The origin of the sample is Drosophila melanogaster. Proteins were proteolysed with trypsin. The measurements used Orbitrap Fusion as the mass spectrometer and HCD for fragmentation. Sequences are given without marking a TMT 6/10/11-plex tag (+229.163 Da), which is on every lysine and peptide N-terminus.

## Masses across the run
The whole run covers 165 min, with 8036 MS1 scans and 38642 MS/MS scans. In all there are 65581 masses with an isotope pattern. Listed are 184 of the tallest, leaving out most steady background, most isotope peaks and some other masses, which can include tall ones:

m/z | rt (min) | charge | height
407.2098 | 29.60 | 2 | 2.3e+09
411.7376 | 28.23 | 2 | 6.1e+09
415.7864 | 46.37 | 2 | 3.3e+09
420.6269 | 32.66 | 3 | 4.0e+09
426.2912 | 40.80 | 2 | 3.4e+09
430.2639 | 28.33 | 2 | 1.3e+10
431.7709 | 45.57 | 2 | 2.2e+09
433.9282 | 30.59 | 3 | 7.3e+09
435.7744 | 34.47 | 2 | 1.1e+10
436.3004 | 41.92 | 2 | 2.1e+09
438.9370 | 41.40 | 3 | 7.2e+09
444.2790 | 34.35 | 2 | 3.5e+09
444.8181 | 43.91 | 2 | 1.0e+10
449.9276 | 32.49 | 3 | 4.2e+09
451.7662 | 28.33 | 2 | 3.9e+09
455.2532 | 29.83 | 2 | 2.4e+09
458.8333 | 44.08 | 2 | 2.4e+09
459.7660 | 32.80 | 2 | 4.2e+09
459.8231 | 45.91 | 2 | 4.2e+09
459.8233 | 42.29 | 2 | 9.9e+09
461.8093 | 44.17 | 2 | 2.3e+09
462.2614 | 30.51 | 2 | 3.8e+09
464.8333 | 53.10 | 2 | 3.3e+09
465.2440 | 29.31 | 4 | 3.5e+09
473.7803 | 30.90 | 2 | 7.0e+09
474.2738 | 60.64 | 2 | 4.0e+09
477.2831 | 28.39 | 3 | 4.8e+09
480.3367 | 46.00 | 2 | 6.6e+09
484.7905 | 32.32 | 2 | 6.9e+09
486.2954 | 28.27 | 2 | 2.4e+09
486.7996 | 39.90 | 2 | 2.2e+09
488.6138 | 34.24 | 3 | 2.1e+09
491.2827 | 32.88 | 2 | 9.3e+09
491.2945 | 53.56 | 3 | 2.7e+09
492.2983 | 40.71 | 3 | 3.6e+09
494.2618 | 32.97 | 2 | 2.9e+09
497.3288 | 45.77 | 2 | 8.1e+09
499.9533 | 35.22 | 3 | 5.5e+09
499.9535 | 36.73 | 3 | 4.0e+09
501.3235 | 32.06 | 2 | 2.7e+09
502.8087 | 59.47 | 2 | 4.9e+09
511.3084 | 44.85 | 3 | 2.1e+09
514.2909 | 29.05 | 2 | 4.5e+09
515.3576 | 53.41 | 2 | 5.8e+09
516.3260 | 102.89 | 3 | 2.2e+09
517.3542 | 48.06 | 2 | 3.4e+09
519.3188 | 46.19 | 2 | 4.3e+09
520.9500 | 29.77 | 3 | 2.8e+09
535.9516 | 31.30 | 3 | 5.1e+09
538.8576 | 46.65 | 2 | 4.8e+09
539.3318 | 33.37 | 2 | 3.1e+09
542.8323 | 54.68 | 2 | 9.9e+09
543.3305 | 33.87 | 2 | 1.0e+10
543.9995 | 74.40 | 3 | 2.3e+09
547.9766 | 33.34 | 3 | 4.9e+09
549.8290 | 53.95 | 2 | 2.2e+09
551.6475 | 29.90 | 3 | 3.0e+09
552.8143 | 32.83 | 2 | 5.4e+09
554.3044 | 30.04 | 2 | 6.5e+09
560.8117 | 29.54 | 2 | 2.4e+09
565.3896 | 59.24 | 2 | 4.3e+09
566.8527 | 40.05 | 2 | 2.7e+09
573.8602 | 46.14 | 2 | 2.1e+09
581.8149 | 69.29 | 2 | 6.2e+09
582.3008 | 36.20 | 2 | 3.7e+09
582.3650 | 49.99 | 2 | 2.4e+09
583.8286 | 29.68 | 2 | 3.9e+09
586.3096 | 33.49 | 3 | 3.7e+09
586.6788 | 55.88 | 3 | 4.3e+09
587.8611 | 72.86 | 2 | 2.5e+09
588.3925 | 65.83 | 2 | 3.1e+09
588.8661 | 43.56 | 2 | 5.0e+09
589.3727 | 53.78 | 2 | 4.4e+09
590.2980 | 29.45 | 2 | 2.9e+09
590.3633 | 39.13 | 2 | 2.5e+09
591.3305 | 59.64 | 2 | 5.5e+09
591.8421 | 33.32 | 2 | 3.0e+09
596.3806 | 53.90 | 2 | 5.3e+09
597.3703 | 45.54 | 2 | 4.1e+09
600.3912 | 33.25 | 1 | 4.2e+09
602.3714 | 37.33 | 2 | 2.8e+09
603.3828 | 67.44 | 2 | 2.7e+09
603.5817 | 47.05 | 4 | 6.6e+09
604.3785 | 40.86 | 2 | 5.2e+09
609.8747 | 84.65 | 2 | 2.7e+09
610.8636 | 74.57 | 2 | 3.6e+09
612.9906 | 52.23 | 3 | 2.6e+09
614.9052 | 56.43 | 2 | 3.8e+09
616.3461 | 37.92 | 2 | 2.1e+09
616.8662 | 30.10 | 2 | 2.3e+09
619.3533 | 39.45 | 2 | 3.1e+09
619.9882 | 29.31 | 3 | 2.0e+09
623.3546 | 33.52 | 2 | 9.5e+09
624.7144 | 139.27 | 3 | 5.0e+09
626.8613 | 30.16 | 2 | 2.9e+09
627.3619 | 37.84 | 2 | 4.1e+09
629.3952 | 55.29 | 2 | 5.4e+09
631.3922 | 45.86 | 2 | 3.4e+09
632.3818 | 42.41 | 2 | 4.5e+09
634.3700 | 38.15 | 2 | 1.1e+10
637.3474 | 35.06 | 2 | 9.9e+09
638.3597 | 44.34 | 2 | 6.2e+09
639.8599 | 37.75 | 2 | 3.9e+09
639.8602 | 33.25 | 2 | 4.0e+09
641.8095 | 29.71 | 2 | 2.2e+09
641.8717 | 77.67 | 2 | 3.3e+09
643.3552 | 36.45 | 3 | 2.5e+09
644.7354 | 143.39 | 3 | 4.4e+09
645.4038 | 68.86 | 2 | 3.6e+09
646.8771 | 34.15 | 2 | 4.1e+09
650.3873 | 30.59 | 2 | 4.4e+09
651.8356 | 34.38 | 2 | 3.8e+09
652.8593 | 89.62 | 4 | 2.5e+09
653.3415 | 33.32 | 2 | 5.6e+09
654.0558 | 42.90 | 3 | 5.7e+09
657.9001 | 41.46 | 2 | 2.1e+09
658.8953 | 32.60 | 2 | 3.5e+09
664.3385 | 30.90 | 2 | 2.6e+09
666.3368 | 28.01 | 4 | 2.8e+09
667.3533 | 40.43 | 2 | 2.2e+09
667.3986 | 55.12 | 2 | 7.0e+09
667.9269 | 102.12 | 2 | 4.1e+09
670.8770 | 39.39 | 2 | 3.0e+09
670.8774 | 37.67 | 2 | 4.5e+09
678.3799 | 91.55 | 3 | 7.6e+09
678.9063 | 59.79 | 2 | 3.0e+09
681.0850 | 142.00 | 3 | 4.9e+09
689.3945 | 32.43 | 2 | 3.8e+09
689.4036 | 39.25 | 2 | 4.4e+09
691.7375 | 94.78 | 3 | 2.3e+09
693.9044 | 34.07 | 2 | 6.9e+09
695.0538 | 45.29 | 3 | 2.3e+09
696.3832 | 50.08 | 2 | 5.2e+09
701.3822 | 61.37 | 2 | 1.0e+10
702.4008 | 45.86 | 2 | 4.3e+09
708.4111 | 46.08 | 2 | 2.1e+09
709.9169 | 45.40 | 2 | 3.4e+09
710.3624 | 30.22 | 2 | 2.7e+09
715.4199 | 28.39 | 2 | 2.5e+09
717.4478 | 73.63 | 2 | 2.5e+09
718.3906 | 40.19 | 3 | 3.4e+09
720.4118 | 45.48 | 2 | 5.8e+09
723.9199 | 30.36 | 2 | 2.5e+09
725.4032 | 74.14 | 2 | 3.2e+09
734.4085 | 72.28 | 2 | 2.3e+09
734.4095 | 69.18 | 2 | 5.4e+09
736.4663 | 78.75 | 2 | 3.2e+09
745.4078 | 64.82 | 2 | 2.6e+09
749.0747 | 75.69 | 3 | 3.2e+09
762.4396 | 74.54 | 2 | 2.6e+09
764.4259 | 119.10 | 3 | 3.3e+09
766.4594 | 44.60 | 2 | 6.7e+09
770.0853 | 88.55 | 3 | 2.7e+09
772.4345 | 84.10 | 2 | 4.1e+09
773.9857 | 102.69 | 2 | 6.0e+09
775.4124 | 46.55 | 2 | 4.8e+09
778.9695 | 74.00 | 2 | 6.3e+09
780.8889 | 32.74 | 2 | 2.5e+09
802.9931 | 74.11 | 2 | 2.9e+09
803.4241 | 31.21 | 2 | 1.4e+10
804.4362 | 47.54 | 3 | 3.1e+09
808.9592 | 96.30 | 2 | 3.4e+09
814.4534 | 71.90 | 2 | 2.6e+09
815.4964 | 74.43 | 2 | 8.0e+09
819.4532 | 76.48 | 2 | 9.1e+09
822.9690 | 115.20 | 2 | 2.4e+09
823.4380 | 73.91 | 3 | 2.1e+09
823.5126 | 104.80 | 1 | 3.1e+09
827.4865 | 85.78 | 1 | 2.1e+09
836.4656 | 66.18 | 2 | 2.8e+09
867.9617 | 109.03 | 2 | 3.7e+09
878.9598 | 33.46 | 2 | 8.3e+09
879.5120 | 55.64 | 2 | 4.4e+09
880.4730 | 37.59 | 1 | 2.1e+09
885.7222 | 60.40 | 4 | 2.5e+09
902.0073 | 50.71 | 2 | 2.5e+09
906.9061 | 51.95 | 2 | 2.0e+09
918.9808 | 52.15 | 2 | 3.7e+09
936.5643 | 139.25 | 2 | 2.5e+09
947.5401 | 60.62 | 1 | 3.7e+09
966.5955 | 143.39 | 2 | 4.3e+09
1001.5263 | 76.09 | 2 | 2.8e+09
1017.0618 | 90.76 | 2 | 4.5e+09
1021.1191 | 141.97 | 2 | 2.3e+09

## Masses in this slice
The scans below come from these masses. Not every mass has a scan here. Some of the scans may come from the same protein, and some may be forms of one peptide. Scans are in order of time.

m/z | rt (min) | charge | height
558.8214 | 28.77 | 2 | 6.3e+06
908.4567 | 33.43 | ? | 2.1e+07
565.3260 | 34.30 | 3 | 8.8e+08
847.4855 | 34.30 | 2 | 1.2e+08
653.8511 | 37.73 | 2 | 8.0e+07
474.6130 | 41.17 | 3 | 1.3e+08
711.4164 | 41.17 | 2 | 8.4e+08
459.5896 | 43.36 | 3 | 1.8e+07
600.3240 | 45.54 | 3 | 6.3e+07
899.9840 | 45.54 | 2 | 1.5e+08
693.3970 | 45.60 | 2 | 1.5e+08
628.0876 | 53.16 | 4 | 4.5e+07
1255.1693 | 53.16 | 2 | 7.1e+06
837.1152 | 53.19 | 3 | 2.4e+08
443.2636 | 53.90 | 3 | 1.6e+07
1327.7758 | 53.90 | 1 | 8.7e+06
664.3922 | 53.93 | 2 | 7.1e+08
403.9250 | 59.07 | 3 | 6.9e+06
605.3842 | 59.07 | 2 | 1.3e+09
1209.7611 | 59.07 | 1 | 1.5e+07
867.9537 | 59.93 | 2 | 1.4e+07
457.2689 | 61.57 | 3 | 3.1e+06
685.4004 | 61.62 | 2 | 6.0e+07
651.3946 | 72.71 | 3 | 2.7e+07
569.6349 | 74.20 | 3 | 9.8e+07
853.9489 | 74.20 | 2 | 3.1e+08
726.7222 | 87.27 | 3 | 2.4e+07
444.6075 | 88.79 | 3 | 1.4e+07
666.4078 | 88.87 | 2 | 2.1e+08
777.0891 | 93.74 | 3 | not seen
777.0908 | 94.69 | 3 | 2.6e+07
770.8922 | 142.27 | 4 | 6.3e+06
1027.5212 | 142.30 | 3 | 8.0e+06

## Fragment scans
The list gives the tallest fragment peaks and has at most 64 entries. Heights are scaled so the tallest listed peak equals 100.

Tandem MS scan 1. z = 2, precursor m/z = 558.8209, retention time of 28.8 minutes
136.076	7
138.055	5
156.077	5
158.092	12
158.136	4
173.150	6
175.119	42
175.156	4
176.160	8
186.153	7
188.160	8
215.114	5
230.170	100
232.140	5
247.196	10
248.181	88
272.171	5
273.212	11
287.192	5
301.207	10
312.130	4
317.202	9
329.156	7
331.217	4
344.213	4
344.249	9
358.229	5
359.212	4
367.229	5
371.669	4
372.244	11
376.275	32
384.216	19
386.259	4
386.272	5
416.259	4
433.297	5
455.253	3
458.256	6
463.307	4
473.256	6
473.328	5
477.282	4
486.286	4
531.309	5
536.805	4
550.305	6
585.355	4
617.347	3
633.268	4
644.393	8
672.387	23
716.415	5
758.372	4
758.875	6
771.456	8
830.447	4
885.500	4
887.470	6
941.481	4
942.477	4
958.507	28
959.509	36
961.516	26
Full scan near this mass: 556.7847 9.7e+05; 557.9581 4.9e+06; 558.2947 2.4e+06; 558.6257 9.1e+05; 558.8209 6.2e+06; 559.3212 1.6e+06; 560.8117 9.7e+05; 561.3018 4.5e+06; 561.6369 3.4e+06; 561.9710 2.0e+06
Sequence: GGNTIVNGR (near certain, 99%)
Protein: Bomanin bicipital 3, isoform A (BomBc3, Q9VD48)
Annotated peaks: y1-NH3 158.092, y1 175.119, y2-NH3 215.114, cleaved tag 230.170, y2 232.140, b1 287.192, y3-NH3 329.156, b2 344.213, b3 458.256, precursor-NH3^2 550.305, a5 644.393, b5 672.387, b6 771.456, y8 830.447, b7 885.500

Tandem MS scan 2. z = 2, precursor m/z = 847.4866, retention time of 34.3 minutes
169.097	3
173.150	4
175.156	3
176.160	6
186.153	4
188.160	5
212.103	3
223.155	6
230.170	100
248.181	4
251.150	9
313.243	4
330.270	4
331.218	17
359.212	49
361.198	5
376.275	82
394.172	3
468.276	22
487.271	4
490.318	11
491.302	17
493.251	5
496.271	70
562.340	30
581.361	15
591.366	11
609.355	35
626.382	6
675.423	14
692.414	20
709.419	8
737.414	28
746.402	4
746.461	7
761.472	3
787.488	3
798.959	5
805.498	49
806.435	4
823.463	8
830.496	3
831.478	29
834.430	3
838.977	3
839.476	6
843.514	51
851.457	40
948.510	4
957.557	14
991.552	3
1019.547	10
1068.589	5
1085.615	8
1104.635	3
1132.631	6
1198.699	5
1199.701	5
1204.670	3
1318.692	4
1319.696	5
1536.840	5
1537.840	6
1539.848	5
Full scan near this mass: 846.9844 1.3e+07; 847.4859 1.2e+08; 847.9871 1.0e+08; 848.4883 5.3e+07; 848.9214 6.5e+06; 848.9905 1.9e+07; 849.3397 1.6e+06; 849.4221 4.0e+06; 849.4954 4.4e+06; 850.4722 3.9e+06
Sequence: EHLQNPAIADK (near certain, 99%)
Protein: Stress-induced-phosphoprotein 1 (Stip1, Q9VPN5)
Annotated peaks: int PA 169.097, int NP 212.103, int HL-CO 223.155, cleaved tag 230.170, int HL 251.150, a1 331.218, b1 359.212, y1 376.275, a2 468.276, y2 491.302, int HLQN 493.251, b2 496.271, y3 562.340, a3 581.361, b3 609.355, y4 675.423, a4 709.419, b4 737.414, y5 746.461, a5 823.463, b5-NH3 834.430, precursor-NH3^2 838.977, precursor-NH3^2+i 839.476, y6 843.514, b5 851.457, b6 948.510, y7 957.557, a7 991.552, b7 1019.547, y8-NH3 1068.589, y8 1085.615, a8 1104.635, b8 1132.631, y9 1198.699, y9+i 1199.701, b10 1318.692, b10+i 1319.696

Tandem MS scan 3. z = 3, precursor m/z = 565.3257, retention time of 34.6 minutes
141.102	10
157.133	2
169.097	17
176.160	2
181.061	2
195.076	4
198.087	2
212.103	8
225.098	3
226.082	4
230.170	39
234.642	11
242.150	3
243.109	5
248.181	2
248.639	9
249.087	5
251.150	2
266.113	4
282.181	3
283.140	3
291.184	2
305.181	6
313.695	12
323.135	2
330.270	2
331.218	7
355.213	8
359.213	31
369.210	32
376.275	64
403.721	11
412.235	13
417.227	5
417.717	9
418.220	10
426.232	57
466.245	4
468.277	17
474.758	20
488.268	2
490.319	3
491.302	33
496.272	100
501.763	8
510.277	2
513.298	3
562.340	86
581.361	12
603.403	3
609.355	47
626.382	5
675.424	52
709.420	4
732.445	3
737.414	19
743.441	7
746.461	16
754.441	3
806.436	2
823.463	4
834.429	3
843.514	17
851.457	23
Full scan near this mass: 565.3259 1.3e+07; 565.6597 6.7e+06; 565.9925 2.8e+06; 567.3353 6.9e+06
The same neutral mass as scan 2, in a different charge state and at about the same time. Shared peaks include scan 2's b4, b5, y1, y2, y3, y4, y5 and y6.
Sequence: EHLQNPAIADK (near certain, 99%)
Protein: Stress-induced-phosphoprotein 1 (Stip1, Q9VPN5)
Annotated peaks: int PA-CO 141.102, int PA 169.097, int NP 212.103, cleaved tag 230.170, int LQ 242.150, int QN 243.109, b2^2 248.639, int HL 251.150, int PAI 282.181, int NPA 283.140, b3^2 305.181, a1 331.218, b1 359.213, b4^2 369.210, y1 376.275, b5-H2O^2 417.227, b5-NH3^2 417.717, b5^2 426.232, b6-NH3^2 466.245, a2 468.277, b6^2 474.758, y2 491.302, b2 496.272, b7-NH3^2 501.763, b7^2 510.277, y3 562.340, a3 581.361, b3 609.355, y4 675.424, a4 709.420, b4 737.414, y5 746.461, a5 823.463, b5-NH3 834.429, y6 843.514, b5 851.457

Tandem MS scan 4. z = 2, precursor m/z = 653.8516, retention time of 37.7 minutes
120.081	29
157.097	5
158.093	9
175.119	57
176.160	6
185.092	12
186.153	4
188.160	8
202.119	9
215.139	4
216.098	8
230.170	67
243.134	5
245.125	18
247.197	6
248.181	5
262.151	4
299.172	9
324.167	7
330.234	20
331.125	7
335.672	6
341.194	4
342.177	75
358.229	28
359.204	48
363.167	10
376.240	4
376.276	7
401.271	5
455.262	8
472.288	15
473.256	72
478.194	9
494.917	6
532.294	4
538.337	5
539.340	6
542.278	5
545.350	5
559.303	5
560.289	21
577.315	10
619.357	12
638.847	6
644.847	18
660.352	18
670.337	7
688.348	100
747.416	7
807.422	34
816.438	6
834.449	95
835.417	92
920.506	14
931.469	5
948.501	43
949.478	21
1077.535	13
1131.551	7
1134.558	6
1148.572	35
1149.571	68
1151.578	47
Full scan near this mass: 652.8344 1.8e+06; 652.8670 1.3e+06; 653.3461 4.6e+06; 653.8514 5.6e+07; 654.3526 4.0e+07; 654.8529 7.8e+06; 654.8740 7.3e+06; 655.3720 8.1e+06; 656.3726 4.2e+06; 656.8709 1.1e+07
Sequence: QDSQFLPSR (near certain, 99%)
Protein: Choline O-acetyltransferase (ChAT, P07668)
Annotated peaks: imm F 120.081, int PS-CO 157.097, y1-NH3 158.093, y1 175.119, int PS 185.092, int SQ 216.098, cleaved tag 230.170, y2-NH3 245.125, y2 262.151, a1 330.234, int DSQ 331.125, y3-H2O 341.194, y3-NH3 342.177, b1 358.229, y3 359.204, int SQF 363.167, y4-NH3 455.262, y4 472.288, b2 473.256, int DSQF 478.194, a3 532.294, b3-H2O 542.278, b3 560.289, y5 619.357, precursor-H2O^2 644.847, a4 660.352, b4-H2O 670.337, b4 688.348, y6 747.416, a5 807.422, y7-H2O 816.438, y7 834.449, b5 835.417, a6 920.506, b6-NH3 931.469, b6 948.501, y8 949.478

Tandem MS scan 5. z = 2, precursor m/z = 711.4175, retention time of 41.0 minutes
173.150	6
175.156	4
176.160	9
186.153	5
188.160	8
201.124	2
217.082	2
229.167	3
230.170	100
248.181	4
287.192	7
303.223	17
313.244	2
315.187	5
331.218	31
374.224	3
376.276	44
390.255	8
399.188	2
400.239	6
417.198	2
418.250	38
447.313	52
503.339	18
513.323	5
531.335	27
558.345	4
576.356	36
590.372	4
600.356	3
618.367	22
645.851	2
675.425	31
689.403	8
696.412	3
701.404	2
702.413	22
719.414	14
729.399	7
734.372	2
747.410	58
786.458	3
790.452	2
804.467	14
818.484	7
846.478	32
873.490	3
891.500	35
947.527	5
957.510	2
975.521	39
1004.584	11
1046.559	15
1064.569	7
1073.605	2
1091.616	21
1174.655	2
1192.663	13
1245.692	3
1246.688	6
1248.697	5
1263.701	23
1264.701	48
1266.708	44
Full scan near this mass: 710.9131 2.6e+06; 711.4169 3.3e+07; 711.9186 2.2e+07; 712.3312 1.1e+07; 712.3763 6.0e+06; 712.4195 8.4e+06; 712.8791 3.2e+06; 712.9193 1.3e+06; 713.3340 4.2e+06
Sequence: TSLSEVEAK (near certain, 99%)
Protein: Stress-induced-phosphoprotein 1 (Stip1, Q9VPN5)
Annotated peaks: int SL 201.124, int SE 217.082, cleaved tag 230.170, a1 303.223, b1 331.218, y1 376.276, a2 390.255, b2-H2O 400.239, int SLSE 417.198, b2 418.250, y2 447.313, a3 503.339, b3-H2O 513.323, b3 531.335, y3-H2O 558.345, y3 576.356, a4 590.372, b4-H2O 600.356, b4 618.367, y4 675.425, precursor-H2O^2 702.413, a5 719.414, b5-H2O 729.399, b5 747.410, y5-H2O 786.458, y5 804.467, a6 818.484, b6 846.478, y6-H2O 873.490, y6 891.500, a7 947.527, b7-H2O 957.510, b7 975.521, y7 1004.584, b8 1046.559, y8-H2O 1073.605, y8 1091.616

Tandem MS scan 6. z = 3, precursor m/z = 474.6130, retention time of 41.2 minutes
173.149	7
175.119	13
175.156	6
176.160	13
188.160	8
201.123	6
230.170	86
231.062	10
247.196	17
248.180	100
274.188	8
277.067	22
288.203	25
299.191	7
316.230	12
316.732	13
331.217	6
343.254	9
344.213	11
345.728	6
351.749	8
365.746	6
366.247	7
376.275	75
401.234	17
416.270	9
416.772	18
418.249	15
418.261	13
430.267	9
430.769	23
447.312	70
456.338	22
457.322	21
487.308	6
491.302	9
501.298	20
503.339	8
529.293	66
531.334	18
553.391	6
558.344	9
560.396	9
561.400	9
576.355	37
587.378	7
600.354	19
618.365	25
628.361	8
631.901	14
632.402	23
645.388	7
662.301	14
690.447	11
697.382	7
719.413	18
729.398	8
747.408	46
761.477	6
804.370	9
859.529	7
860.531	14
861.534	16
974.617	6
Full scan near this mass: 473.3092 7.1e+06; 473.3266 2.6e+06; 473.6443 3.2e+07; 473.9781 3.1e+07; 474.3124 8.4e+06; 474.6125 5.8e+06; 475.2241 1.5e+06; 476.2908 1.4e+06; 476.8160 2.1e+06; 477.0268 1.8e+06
The same neutral mass as scan 5, at another charge and at about the same time. The peaks in common include scan 5's b1, b2, b3, b4, b5, y1, y2 and y3.
Sequence: TSLSEVEAK (near certain, 99%)
Protein: Stress-induced-phosphoprotein 1 (Stip1, Q9VPN5)
Annotated peaks: cleaved tag 230.170, b1 331.217, y1 376.275, b2 418.249, y2 447.312, a3 503.339, b3 531.334, y3-H2O 558.344, y3 576.355, b4-H2O 600.354, b4 618.365, a5 719.413, b5-H2O 729.398, b5 747.408

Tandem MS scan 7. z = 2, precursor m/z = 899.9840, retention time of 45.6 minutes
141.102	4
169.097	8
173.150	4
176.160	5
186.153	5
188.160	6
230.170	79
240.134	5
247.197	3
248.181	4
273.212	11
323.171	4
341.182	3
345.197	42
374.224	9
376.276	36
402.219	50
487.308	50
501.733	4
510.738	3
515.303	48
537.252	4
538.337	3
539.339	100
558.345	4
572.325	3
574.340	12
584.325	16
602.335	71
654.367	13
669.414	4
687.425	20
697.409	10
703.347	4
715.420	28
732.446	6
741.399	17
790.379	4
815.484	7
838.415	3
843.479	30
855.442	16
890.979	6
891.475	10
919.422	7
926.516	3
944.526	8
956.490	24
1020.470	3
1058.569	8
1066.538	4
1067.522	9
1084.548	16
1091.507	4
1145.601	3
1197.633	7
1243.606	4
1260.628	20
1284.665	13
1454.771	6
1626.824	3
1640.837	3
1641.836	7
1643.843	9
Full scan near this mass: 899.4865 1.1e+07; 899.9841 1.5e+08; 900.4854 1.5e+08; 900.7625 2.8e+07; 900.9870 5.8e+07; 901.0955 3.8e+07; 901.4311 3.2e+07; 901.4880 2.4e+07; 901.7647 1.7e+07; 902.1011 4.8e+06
Sequence: DGISIQTNSDYK (near certain, 99%)
Protein: Isoform B of Titin (sls, Q9I7U4-3) (or a close relative)
Annotated peaks: cleaved tag 230.170, b1 345.197, a2 374.224, y1 376.276, b2 402.219, a3 487.308, b3 515.303, y2 539.339, a4 574.340, b4-H2O 584.325, b4 602.335, y3 654.367, a5 687.425, b5-H2O 697.409, b5 715.420, y4 741.399, a6 815.484, y5-NH3 838.415, b6 843.479, y5 855.442, precursor-H2O^2 890.979, precursor-NH3^2 891.475, b7-H2O 926.516, b7 944.526, y6 956.490, b8 1058.569, y7-H2O 1066.538, y7-NH3 1067.522, y7 1084.548, b9 1145.601, y8 1197.633, b10-NH3 1243.606, b10 1260.628, y9 1284.665, y11 1454.771

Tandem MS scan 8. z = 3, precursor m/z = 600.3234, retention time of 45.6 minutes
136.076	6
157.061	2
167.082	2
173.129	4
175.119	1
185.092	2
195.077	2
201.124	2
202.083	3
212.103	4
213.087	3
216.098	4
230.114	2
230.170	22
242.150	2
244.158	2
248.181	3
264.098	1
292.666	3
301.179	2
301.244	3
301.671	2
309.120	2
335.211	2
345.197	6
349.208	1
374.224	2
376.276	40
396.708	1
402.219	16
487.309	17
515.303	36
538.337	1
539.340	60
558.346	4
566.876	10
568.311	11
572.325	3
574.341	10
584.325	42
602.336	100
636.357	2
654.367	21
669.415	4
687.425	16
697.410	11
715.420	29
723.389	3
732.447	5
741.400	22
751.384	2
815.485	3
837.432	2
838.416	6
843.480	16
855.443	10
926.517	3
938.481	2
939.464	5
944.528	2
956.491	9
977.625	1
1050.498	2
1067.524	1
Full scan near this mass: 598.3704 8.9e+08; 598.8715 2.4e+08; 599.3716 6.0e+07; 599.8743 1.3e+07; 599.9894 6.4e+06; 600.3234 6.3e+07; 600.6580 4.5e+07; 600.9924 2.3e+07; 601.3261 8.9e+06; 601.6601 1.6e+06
The same neutral mass as scan 7, in a different charge state and at about the same time. Recurring here: scan 7's b6, b7, y1, y2, y3, y4, y5 and y6.
Sequence: DGISIQTNSDYK (near certain, 99%)
Protein: Isoform B of Titin (sls, Q9I7U4-3) (or a close relative)
Annotated peaks: imm Y 136.076, int IS-CO 173.129, int IS 201.124, int NS 202.083, int QT-H2O 212.103, int TN 216.098, int QT 230.114, cleaved tag 230.170, int IQ 242.150, b1 345.197, a2 374.224, y1 376.276, b2 402.219, a3 487.309, b3 515.303, y2 539.340, a4 574.341, b4-H2O 584.325, b4 602.336, y3-H2O 636.357, y3 654.367, a5 687.425, b5-H2O 697.410, b5 715.420, y4-H2O 723.389, y4 741.400, a6 815.485, y5-H2O 837.432, y5-NH3 838.416, b6 843.480, y5 855.443, b7-H2O 926.517, y6-H2O 938.481, y6-NH3 939.464, b7 944.528, y6 956.491, y7-NH3 1067.524

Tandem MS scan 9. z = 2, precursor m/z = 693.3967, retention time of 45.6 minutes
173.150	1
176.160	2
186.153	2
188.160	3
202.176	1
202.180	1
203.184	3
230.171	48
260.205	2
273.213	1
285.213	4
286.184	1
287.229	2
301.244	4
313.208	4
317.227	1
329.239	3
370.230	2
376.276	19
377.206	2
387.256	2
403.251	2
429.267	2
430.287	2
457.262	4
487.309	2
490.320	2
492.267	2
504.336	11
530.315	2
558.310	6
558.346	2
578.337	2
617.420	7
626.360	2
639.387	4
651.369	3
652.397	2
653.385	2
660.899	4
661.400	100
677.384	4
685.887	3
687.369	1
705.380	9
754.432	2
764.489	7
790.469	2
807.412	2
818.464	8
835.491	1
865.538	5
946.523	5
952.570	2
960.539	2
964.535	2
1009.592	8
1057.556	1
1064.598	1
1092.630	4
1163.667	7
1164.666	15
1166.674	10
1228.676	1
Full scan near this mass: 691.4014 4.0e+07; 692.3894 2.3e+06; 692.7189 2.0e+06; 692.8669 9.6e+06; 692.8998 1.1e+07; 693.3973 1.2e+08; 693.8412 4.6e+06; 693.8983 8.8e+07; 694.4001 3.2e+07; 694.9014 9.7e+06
Sequence: M[+15.9949]GSTFLQK (near certain, 99%)
Protein: a variant or close relative of Isoform B of Titin (sls, Q9I7U4-3)
Annotated peaks: cleaved tag 230.171, b2-CH4SO 370.230, y1 376.276, b1 377.206, b3-CH4SO 457.262, y2-NH3 487.309, y2 504.336, b4-CH4SO 558.310, y3 617.420, precursor-CH4SO^2 661.400, b5-CH4SO 705.380, y4 764.489, b6-CH4SO 818.464, y5 865.538, b7-CH4SO 946.523, y6 952.570, y7 1009.592

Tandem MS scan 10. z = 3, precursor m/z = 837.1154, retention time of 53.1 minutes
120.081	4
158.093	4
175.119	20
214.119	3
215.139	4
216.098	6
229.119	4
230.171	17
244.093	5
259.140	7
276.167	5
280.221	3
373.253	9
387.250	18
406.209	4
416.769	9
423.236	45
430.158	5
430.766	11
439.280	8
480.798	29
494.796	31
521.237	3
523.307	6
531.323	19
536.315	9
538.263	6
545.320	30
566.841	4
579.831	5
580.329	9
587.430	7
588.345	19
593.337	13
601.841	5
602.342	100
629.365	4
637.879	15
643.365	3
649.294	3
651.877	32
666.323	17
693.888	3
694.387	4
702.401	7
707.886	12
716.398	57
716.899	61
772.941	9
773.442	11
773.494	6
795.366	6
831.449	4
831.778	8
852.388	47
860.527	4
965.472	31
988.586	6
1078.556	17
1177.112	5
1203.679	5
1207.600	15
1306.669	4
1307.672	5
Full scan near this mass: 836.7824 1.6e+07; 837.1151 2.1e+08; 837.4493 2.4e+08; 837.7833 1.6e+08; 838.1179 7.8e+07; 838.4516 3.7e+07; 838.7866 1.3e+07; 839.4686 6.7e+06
Sequence: KGESQTNVEIIGEQDFTR (near certain, 99%)
Protein: T-complex protein 1 subunit gamma (CCT3, P48605)
Annotated peaks: imm F 120.081, y1-NH3 158.093, y1 175.119, int NV 214.119, int SQ 216.098, int VE 229.119, cleaved tag 230.171, int QD 244.093, y2-NH3 259.140, y2 276.167, b3^2 387.250, y3-NH3 406.209, y3 423.236, int GEQD 430.158, b4^2 430.766, b5^2 494.796, y4-NH3 521.237, b6-H2O^2 536.315, y4 538.263, b6^2 545.320, b1 587.430, b7-H2O^2 593.337, b7^2 602.342, b8-NH3^2 643.365, y5-NH3 649.294, b8^2 651.877, y5 666.323, b9-NH3^2 707.886, b9^2 716.398, b9^2+i 716.899, b10^2 772.941, b10^2+i 773.442, b3 773.494, y6 795.366, precursor-NH3^3 831.449, precursor-NH3^3+i 831.778, y7 852.388, b4 860.527, y8 965.472, b5 988.586, y9 1078.556, b7 1203.679, y10 1207.600, y11 1306.669, y11+i 1307.672

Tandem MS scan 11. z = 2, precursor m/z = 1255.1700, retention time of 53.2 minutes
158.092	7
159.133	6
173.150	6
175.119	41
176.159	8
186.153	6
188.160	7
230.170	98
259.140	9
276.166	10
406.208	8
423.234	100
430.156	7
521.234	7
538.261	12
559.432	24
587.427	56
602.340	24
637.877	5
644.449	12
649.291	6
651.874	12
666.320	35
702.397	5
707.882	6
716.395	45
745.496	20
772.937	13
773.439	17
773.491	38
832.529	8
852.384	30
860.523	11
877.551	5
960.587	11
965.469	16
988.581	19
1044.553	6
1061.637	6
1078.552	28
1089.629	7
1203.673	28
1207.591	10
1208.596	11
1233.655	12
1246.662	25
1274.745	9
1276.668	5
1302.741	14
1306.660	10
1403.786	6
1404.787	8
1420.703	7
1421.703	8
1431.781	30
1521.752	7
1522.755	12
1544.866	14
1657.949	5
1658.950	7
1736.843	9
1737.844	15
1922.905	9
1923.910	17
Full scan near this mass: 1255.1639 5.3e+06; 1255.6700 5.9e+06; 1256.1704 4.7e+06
The same neutral mass as scan 10, at another charge and at about the same time. The peaks in common include that scan's y3, y4, y5, y7, y8, y9, y10 and y11.
Sequence: KGESQTNVEIIGEQDFTR (near certain, 99%)
Protein: T-complex protein 1 subunit gamma (CCT3, P48605)
Annotated peaks: y1-NH3 158.092, y1 175.119, cleaved tag 230.170, y2-NH3 259.140, y2 276.166, y3-NH3 406.208, y3 423.234, int GEQD 430.156, y4-NH3 521.234, y4 538.261, a1 559.432, b1 587.427, b2 644.449, y5-NH3 649.291, y5 666.320, b9-NH3^2 707.882, b9^2 716.395, a3 745.496, b10^2 772.937, b10^2+i 773.439, b3 773.491, a4 832.529, y7 852.384, b4 860.523, a5 960.587, y8 965.469, b5 988.581, a6 1061.637, y9 1078.552, b6 1089.629, b7 1203.673, y10 1207.591, y10+i 1208.596, precursor-NH3^2 1246.662, a8 1274.745, b8 1302.741, y11 1306.660, a9 1403.786, a9+i 1404.787, y12 1420.703, y12+i 1421.703, b9 1431.781, y13 1521.752, y13+i 1522.755, b10 1544.866, b11 1657.949, b11+i 1658.950, y15 1736.843, y15+i 1737.844, y17 1922.905, y17+i 1923.910

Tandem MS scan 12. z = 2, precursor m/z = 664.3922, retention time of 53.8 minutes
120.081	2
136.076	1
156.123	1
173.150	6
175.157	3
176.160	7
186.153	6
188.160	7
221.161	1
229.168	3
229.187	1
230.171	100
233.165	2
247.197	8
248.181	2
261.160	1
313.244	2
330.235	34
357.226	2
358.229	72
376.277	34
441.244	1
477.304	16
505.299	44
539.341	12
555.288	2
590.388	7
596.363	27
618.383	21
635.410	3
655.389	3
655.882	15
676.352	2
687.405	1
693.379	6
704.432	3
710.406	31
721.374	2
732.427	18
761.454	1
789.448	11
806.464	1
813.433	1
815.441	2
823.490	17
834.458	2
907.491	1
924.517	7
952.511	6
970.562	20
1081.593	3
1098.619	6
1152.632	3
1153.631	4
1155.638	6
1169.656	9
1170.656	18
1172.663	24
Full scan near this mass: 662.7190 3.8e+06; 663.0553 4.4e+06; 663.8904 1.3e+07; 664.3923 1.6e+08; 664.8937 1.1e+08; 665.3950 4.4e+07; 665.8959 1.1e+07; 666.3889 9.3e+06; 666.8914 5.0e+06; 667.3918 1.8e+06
Sequence: QFLNGYK (near certain, 99%)
Protein: Receptor expression-enhancing protein (CG8331-RD, F0JAH0)
Annotated peaks: imm F 120.081, imm Y 136.076, cleaved tag 230.171, int FL-CO 233.165, int FL 261.160, a1 330.235, b1 358.229, y1 376.277, a2 477.304, b2 505.299, y2 539.341, a3 590.388, y3 596.363, b3 618.383, precursor-H2O^2 655.389, precursor-NH3^2 655.882, y4-NH3 693.379, a4 704.432, y4 710.406, b4 732.427, a5 761.454, b5 789.448, y5-NH3 806.464, y5 823.490, a6 924.517, b6 952.511, y6 970.562

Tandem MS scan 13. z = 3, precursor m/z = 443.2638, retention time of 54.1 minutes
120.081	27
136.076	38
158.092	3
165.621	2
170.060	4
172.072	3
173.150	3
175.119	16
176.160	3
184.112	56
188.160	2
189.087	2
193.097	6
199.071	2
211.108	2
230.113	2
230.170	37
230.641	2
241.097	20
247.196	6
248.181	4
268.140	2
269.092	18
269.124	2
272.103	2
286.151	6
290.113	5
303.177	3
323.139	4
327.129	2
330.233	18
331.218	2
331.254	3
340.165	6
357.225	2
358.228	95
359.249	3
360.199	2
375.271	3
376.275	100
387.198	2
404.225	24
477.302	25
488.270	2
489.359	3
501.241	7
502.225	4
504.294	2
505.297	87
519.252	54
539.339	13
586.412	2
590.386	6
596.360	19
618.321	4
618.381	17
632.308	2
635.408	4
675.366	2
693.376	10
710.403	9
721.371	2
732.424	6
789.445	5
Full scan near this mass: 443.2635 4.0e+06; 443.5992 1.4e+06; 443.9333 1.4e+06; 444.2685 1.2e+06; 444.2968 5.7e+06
The same neutral mass as scan 12, at another charge and at about the same time. The peaks in common include scan 12's b2, b3, b4, b5, y1, y2, y3 and y4.
Sequence: QFLNGYK (near certain, 99%)
Protein: Receptor expression-enhancing protein (CG8331-RD, F0JAH0)
Annotated peaks: imm F 120.081, imm Y 136.076, int NG 172.072, cleaved tag 230.170, a1 330.233, b1 358.228, y1-NH3 359.249, y1 376.275, a2 477.302, b2-NH3 488.270, b2 505.297, y2 539.339, a3 590.386, y3 596.360, b3 618.381, y4-NH3 693.376, y4 710.403, b4 732.424, b5 789.445

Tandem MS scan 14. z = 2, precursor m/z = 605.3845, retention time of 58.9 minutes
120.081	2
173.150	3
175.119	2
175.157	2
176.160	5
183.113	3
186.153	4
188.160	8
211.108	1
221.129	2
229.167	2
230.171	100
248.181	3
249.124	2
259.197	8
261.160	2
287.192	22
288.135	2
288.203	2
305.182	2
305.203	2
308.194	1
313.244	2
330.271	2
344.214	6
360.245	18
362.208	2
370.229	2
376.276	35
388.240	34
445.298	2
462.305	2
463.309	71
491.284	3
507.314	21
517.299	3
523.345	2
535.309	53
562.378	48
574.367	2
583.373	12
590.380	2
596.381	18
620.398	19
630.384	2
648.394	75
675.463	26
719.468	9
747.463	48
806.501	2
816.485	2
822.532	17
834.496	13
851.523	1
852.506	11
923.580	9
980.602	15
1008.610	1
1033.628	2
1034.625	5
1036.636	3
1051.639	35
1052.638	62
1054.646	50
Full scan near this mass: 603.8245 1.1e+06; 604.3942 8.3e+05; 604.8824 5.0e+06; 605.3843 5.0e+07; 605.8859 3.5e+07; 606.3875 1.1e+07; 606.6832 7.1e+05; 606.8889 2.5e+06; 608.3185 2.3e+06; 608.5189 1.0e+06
Sequence: GTFLVSK (near certain, 99%)
Protein: Hydroxysteroid dehydrogenase-like protein 2 (Hsdl2, Q9VB10)
Annotated peaks: imm F 120.081, int TF-CO 221.129, cleaved tag 230.171, int TF 249.124, a1 259.197, int FL 261.160, b1 287.192, a2 360.245, int TFL 362.208, b2-H2O 370.229, y1 376.276, b2 388.240, y2-H2O 445.298, y2 463.309, a3 507.314, b3-H2O 517.299, b3 535.309, y3 562.378, precursor-H2O^2 596.381, a4 620.398, b4-H2O 630.384, b4 648.394, y4 675.463, a5 719.468, b5 747.463, a6 806.501, b6-H2O 816.485, y5 822.532, b6 834.496, y6 923.580

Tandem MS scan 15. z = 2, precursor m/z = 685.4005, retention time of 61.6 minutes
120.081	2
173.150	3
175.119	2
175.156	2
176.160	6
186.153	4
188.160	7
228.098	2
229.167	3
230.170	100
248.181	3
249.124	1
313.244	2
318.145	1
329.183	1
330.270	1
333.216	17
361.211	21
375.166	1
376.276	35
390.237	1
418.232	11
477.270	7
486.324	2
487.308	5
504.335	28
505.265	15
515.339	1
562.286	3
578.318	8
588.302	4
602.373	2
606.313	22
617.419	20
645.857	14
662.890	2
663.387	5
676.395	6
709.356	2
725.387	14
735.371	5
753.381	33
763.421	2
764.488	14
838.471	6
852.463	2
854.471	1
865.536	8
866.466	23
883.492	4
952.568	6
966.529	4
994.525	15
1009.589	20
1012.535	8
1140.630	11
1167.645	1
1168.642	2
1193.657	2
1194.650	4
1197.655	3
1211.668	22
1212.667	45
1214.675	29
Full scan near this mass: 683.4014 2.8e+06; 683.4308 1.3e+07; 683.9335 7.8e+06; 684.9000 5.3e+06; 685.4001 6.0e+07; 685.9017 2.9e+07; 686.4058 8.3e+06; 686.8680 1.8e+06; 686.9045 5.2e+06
Relative to scan 9, the neutral mass is about 15.99 Da lighter. Recurring here: scan 9's y1, y2, y3, y4, y5, y6 and y7. Moved by the same mass: that scan's b1 to 361.211.
Sequence: MGSTFLQK (near certain, 99%)
Protein: a variant or close relative of Isoform B of Titin (sls, Q9I7U4-3)
Annotated peaks: imm F 120.081, cleaved tag 230.170, int TF 249.124, a1 333.216, b1 361.211, y1 376.276, a2 390.237, b2 418.232, a3 477.270, y2-H2O 486.324, y2-NH3 487.308, y2 504.335, b3 505.265, a4 578.318, b4-H2O 588.302, b4 606.313, y3 617.419, precursor-H2O^2 676.395, a5 725.387, b5-H2O 735.371, b5 753.381, y4 764.488, a6 838.471, y5 865.536, b6 866.466, y6 952.568, a7 966.529, b7 994.525, y7 1009.589

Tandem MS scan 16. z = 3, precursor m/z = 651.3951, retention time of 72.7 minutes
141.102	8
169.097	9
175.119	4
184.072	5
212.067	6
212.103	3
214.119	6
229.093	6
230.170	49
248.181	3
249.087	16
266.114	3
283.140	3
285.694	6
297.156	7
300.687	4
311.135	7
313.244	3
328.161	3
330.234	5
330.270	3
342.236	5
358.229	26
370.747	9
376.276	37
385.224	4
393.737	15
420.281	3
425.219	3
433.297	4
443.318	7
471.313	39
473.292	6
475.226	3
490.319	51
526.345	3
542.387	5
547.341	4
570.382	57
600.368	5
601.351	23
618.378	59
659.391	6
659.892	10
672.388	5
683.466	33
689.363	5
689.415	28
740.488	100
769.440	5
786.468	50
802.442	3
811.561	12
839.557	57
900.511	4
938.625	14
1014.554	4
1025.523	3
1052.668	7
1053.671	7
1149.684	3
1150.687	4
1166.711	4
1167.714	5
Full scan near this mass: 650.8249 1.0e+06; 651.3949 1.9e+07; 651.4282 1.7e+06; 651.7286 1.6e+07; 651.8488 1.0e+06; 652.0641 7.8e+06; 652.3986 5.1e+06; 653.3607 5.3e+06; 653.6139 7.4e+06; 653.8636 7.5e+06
Sequence: QIVLGVVNNPAQNK (near certain, 99%)
Protein: Inositol-1-monophosphatase (cg17026, Q9VUW1)
Annotated peaks: int PA-CO 141.102, int PA 169.097, int NP 212.103, int VN 214.119, int NN 229.093, cleaved tag 230.170, int NPA 283.140, int PAQ 297.156, int VNN 328.161, a1 330.234, b1 358.229, y1 376.276, y5-NH3^2 385.224, y5^2 393.737, a2 443.318, b2 471.313, y2-NH3 473.292, y2 490.319, a3 542.387, b3 570.382, y3-H2O 600.368, y3-NH3 601.351, y3 618.378, y4-NH3 672.388, b4 683.466, y4 689.415, b5 740.488, y5-NH3 769.440, y5 786.468, a6 811.561, b6 839.557, y6 900.511, b7 938.625, y7 1014.554, b8 1052.668, b8+i 1053.671, b9-NH3 1149.684, b9-NH3+i 1150.687, b9 1166.711, b9+i 1167.714

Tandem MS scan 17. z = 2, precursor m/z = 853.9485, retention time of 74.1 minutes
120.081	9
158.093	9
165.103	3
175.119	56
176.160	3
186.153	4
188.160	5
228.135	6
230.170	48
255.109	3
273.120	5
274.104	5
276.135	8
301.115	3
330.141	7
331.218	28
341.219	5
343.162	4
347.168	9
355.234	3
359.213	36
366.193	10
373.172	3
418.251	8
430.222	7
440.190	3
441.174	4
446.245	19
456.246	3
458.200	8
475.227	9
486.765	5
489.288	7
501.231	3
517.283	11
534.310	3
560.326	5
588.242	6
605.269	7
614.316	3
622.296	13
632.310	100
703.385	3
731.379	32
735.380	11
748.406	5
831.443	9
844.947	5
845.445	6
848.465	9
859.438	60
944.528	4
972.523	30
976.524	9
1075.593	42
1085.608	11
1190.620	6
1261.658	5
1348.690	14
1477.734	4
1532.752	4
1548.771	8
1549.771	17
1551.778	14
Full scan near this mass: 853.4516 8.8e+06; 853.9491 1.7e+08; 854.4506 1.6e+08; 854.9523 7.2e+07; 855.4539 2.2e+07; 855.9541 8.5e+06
Sequence: ESADVQLLFQGDR (near certain, 99%)
Protein: Isoform B of Titin (sls, Q9I7U4-3) (or a close relative)
Annotated peaks: imm F 120.081, y1-NH3 158.093, y1 175.119, int VQ 228.135, cleaved tag 230.170, y2-NH3 273.120, int SAD 274.104, int FQ 276.135, int QGD 301.115, y3-NH3 330.141, a1 331.218, int VQL 341.219, int DVQ 343.162, y3 347.168, int QLL 355.234, b1 359.213, int SADV 373.172, a2 418.251, b2 446.245, int DVQL 456.246, y4-NH3 458.200, y4 475.227, a3 489.288, b3 517.283, y5-NH3 605.269, y5 622.296, b4 632.310, a5 703.385, b5 731.379, y6 735.380, y7-NH3 831.443, precursor-H2O^2 844.947, precursor-NH3^2 845.445, y7 848.465, b6 859.438, a7 944.528, b7 972.523, y8 976.524, y9 1075.593, b8 1085.608, y10 1190.620, y11 1261.658, y12 1348.690

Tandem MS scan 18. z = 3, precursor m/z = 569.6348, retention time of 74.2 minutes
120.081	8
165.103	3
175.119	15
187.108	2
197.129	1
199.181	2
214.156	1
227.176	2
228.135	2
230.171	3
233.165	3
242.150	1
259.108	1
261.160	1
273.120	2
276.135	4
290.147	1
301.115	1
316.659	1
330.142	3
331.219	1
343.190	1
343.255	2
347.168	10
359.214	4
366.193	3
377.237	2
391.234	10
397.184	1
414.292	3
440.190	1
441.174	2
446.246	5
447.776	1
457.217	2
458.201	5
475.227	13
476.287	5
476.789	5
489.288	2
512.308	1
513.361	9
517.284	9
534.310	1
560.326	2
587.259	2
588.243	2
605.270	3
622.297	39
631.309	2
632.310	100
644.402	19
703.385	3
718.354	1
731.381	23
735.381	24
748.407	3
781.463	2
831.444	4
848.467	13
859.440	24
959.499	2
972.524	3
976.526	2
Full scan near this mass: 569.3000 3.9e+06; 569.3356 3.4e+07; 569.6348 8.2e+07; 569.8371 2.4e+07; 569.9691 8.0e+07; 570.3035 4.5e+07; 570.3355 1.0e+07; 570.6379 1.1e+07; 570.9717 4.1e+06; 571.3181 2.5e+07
Same neutral mass as scan 17, in a different charge state and at about the same time. Recurring here: scan 17's b7, y1, y3, y4, y5, y6, y7 and y8.
Sequence: ESADVQLLFQGDR (near certain, 99%)
Protein: Isoform B of Titin (sls, Q9I7U4-3) (or a close relative)
Annotated peaks: imm F 120.081, y1 175.119, int LL-CO 199.181, int QL-CO 214.156, int LL 227.176, int VQ 228.135, cleaved tag 230.171, int LF-CO 233.165, int QL 242.150, int LF 261.160, y2-NH3 273.120, int FQ 276.135, y2 290.147, int QGD 301.115, y3-NH3 330.142, a1 331.219, y3 347.168, b1 359.214, b2 446.246, y4-H2O 457.217, y4-NH3 458.201, y4 475.227, a3 489.288, b3 517.284, y5-NH3 605.270, y5 622.297, b4 632.310, a5 703.385, y6-NH3 718.354, b5 731.381, y6 735.381, y7-NH3 831.444, y7 848.467, b6 859.440, y8-NH3 959.499, b7 972.524, y8 976.526

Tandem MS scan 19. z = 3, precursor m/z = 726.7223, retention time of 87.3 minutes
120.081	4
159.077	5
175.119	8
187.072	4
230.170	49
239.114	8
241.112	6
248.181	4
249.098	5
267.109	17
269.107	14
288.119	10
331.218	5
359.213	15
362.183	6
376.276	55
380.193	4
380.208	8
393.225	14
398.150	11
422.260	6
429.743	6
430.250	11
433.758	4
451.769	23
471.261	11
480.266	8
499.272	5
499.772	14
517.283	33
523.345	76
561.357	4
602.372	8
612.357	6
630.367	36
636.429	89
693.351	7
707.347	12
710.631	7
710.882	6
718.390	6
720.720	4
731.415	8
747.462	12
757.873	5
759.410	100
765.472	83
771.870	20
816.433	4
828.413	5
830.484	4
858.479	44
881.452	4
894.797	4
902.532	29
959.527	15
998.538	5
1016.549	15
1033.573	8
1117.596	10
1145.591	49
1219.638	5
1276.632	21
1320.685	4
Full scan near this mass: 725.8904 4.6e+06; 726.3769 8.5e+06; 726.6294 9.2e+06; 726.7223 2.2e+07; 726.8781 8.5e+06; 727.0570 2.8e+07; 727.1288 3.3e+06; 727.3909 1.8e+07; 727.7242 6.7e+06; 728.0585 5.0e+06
Sequence: EASIEVTGEMHELFK (near certain, 99%)
Protein: Choline O-acetyltransferase (ChAT, P07668)
Annotated peaks: imm F 120.081, int AS 159.077, int GE 187.072, cleaved tag 230.170, int HE-CO 239.114, int MH-CO 241.112, int HE-H2O 249.098, int HE 267.109, int MH 269.107, int TGE 288.119, a1 331.218, b1 359.213, int HEL-H2O 362.183, y1 376.276, int HEL 380.193, int EMH 398.150, b2 430.250, y5^2 451.769, b3-H2O 499.272, b3 517.283, y2 523.345, a4 602.372, b4-H2O 612.357, b4 630.367, y3 636.429, b11^2 707.347, precursor-H2O^3 720.720, a5 731.415, y4-H2O 747.462, b5 759.410, y4 765.472, b12^2 771.870, b13^2 828.413, a6 830.484, b6 858.479, y5 902.532, b7 959.527, b8-H2O 998.538, b8 1016.549, y6 1033.573, a9 1117.596, b9 1145.591, y8 1219.638, b10 1276.632, y9 1320.685

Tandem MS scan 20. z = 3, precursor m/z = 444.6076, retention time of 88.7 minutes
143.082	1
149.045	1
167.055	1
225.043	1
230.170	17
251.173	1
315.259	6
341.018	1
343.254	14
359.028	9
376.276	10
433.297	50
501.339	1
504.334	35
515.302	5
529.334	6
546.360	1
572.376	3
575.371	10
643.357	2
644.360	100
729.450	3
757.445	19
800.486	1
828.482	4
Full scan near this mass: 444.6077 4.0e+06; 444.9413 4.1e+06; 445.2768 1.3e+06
Sequence: LWDLAAGK (near certain, 99%)
Protein: Small ribosomal subunit protein RACK1 (Rack1, O18640)
Annotated peaks: int AA 143.082, cleaved tag 230.170, a1 315.259, b1 343.254, y1 376.276, y2 433.297, a2 501.339, y3 504.334, b2 529.334, y4 575.371, b3 644.360, a4 729.450, b4 757.445, a5 800.486, b5 828.482

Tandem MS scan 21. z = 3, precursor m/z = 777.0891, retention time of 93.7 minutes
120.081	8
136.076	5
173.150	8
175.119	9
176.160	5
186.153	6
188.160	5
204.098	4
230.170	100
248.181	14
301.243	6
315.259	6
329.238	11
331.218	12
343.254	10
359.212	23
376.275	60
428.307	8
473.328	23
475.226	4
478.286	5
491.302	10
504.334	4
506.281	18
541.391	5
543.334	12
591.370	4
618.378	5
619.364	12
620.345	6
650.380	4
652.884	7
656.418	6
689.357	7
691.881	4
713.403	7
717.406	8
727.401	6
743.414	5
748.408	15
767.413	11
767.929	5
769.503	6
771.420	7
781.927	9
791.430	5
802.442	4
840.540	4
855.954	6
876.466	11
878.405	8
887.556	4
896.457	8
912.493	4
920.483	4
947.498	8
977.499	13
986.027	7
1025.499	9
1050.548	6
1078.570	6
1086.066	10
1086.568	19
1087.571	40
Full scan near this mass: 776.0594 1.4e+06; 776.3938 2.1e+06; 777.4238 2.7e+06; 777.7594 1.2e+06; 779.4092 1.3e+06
Sequence: EFLEQAKEEFEDK (near certain, 99%)
Protein: cAMP-dependent protein kinase catalytic subunit 1 (Pka-C1, P12370)
Annotated peaks: imm F 120.081, cleaved tag 230.170, a1 331.218, b1 359.212, y1 376.275, a2 478.286, y2 491.302, b2 506.281, a3 591.370, b3 619.364, y3 620.345, b7^2 652.884, y7^2 691.881, b8^2 717.406, y8^2 727.401, b4 748.408, y4 767.413, precursor-NH3^3 771.420, b9^2 781.927, y9^2 791.430, y10^2 855.954, b5 876.466, y5 896.457, y11^2 912.493, b6 947.498, b12^2 977.499, y12^2 986.027, y6 1025.499

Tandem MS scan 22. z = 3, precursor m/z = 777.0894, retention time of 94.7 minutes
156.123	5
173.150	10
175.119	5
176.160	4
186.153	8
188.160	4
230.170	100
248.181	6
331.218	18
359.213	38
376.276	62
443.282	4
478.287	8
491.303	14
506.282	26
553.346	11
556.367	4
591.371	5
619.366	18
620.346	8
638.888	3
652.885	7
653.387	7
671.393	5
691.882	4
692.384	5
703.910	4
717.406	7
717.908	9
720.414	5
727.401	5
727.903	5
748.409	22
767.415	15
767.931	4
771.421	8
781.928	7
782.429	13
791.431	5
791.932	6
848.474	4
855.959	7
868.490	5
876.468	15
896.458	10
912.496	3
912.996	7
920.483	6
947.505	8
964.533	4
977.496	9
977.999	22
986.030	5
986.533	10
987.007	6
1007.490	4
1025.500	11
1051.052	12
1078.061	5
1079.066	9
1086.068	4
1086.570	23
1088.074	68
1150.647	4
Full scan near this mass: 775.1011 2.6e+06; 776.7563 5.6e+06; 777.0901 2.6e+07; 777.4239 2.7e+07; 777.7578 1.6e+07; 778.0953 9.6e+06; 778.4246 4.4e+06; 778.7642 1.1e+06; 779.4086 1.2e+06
The same precursor as scan 21. The peaks in common include scan 21's y5, y6, y7^2, y8^2, y9^2, y10^2, y11^2 and y12^2.
Sequence: EFLEQAKEEFEDK (near certain, 99%)
Protein: cAMP-dependent protein kinase catalytic subunit 1 (Pka-C1, P12370)
Annotated peaks: cleaved tag 230.170, a1 331.218, b1 359.213, y1 376.276, a2 478.287, y2 491.303, b2 506.282, a3 591.371, b3 619.366, y3 620.346, b7^2 652.885, b7^2+i 653.387, y7^2 691.882, y7^2+i 692.384, b8^2 717.406, b8^2+i 717.908, a4 720.414, y8^2 727.401, y8^2+i 727.903, b4 748.409, y4 767.415, precursor-NH3^3 771.421, b9^2 781.928, y9-H2O^2 782.429, y9^2 791.431, y9^2+i 791.932, a5 848.474, y10^2 855.959, b5 876.468, y5 896.458, y11^2 912.496, y11^2+i 912.996, b6 947.505, b12^2 977.496, y12^2 986.030, y12^2+i 986.533, y6-H2O 1007.490, y6 1025.500

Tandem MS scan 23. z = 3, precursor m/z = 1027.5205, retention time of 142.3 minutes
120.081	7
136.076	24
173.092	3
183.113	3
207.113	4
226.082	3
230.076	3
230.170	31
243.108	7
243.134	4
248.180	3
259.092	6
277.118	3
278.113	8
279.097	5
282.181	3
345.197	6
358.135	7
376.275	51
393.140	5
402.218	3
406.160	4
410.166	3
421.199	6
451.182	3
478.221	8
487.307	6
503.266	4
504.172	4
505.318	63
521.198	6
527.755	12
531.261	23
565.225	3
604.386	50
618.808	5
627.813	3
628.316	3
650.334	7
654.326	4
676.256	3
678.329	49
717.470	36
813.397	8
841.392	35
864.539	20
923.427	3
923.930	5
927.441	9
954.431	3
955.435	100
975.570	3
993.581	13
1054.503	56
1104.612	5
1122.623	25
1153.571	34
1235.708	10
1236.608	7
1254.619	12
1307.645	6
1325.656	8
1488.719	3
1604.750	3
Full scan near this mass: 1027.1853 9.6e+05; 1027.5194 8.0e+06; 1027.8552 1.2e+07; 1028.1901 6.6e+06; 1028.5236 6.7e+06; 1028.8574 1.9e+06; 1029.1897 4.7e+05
Sequence: DGEFYNVVTAYDNQIEEFLVEK (near certain, 99%)
Protein: Inositol-1-monophosphatase (cg17026, Q9VUW1)
Annotated peaks: imm F 120.081, imm Y 136.076, int TA 173.092, int DN 230.076, cleaved tag 230.170, int NQ 243.108, int IE 243.134, int EE 259.092, int EF 277.118, int YN 278.113, int YD 279.097, b1 345.197, int DNQ 358.135, y1 376.275, int YDN 393.140, b2 402.218, int EEF 406.160, int TAYD 451.182, y2-H2O 487.307, a3 503.266, y2 505.318, int YDNQ 521.198, b3 531.261, y3 604.386, a4 650.334, b4 678.329, y4 717.470, a5 813.397, b5 841.392, y5 864.539, a6 927.441, b6 955.435, y6-H2O 975.570, y6 993.581, b7 1054.503, y7-H2O 1104.612, y7 1122.623, b8 1153.571, y8 1235.708, b9-H2O 1236.608, b9 1254.619, b10-H2O 1307.645, b10 1325.656, b11 1488.719

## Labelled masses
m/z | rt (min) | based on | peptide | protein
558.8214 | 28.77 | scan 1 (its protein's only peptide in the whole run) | GGNTIVNGR | BomBc3 (rests on one peptide)
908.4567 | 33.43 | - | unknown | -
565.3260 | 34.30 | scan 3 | EHLQNPAIADK | Stip1
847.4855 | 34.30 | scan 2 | EHLQNPAIADK | Stip1
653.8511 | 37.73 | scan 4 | QDSQFLPSR | ChAT
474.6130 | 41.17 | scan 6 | TSLSEVEAK | Stip1
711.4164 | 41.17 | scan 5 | TSLSEVEAK | Stip1
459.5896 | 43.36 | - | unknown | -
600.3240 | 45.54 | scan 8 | DGISIQTNSDYK | sls (or a close relative)
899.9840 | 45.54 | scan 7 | DGISIQTNSDYK | sls (or a close relative)
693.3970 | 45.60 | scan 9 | M[+15.9949]GSTFLQK | a variant or close relative of sls
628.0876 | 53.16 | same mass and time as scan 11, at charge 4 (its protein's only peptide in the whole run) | KGESQTNVEIIGEQDFTR | CCT3 (rests on one peptide)
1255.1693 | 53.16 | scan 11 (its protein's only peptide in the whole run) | KGESQTNVEIIGEQDFTR | CCT3 (rests on one peptide)
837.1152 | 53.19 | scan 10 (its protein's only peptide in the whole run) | KGESQTNVEIIGEQDFTR | CCT3 (rests on one peptide)
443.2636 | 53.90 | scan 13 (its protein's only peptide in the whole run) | QFLNGYK | Receptor expression-enhancing protein (F0JAH0) (rests on one peptide)
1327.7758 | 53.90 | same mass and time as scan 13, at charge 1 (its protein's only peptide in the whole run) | QFLNGYK | Receptor expression-enhancing protein (F0JAH0) (rests on one peptide)
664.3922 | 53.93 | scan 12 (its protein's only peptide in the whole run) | QFLNGYK | Receptor expression-enhancing protein (F0JAH0) (rests on one peptide)
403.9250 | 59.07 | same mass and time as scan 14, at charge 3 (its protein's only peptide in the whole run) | GTFLVSK | Hsdl2 (rests on one peptide)
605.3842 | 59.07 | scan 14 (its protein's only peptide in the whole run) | GTFLVSK | Hsdl2 (rests on one peptide)
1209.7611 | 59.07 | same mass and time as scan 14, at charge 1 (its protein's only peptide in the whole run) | GTFLVSK | Hsdl2 (rests on one peptide)
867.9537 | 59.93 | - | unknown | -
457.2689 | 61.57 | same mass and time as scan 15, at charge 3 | MGSTFLQK | a variant or close relative of sls
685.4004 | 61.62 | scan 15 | MGSTFLQK | a variant or close relative of sls
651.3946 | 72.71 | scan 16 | QIVLGVVNNPAQNK | Inositol-1-monophosphatase (Q9VUW1)
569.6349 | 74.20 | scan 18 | ESADVQLLFQGDR | sls (or a close relative)
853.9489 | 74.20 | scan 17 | ESADVQLLFQGDR | sls (or a close relative)
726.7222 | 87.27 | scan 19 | EASIEVTGEMHELFK | ChAT
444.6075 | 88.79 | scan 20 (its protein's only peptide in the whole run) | LWDLAAGK | Rack1 (rests on one peptide)
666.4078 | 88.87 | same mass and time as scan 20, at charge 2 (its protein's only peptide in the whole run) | LWDLAAGK | Rack1 (rests on one peptide)
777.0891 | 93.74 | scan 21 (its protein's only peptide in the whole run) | EFLEQAKEEFEDK | Pka-C1 (rests on one peptide)
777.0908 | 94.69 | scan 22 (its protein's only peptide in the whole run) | EFLEQAKEEFEDK | Pka-C1 (rests on one peptide)
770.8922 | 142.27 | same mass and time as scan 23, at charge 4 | DGEFYNVVTAYDNQIEEFLVEK | Inositol-1-monophosphatase (Q9VUW1)
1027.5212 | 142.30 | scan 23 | DGEFYNVVTAYDNQIEEFLVEK | Inositol-1-monophosphatase (Q9VUW1)

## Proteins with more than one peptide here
- Scans 2, 3, 5 and 6: 2 peptides of Stress-induced-phosphoprotein 1 (Stip1, Q9VPN5). These scans cover residues 287-295 and 467-477 of its 490 residues.
- Scans 4 and 19: 2 peptides of Choline O-acetyltransferase (ChAT, P07668). These scans cover residues 244-252 and 626-640 of its 721 residues.
- Scans 7, 8, 9, 15, 17 and 18: 3 peptides of Isoform B of Titin (sls, Q9I7U4-3) or of its close relatives.
- Scans 16 and 23: 2 peptides of Inositol-1-monophosphatase (cg17026, Q9VUW1). These scans cover residues 41-62 and 123-136 of its 284 residues.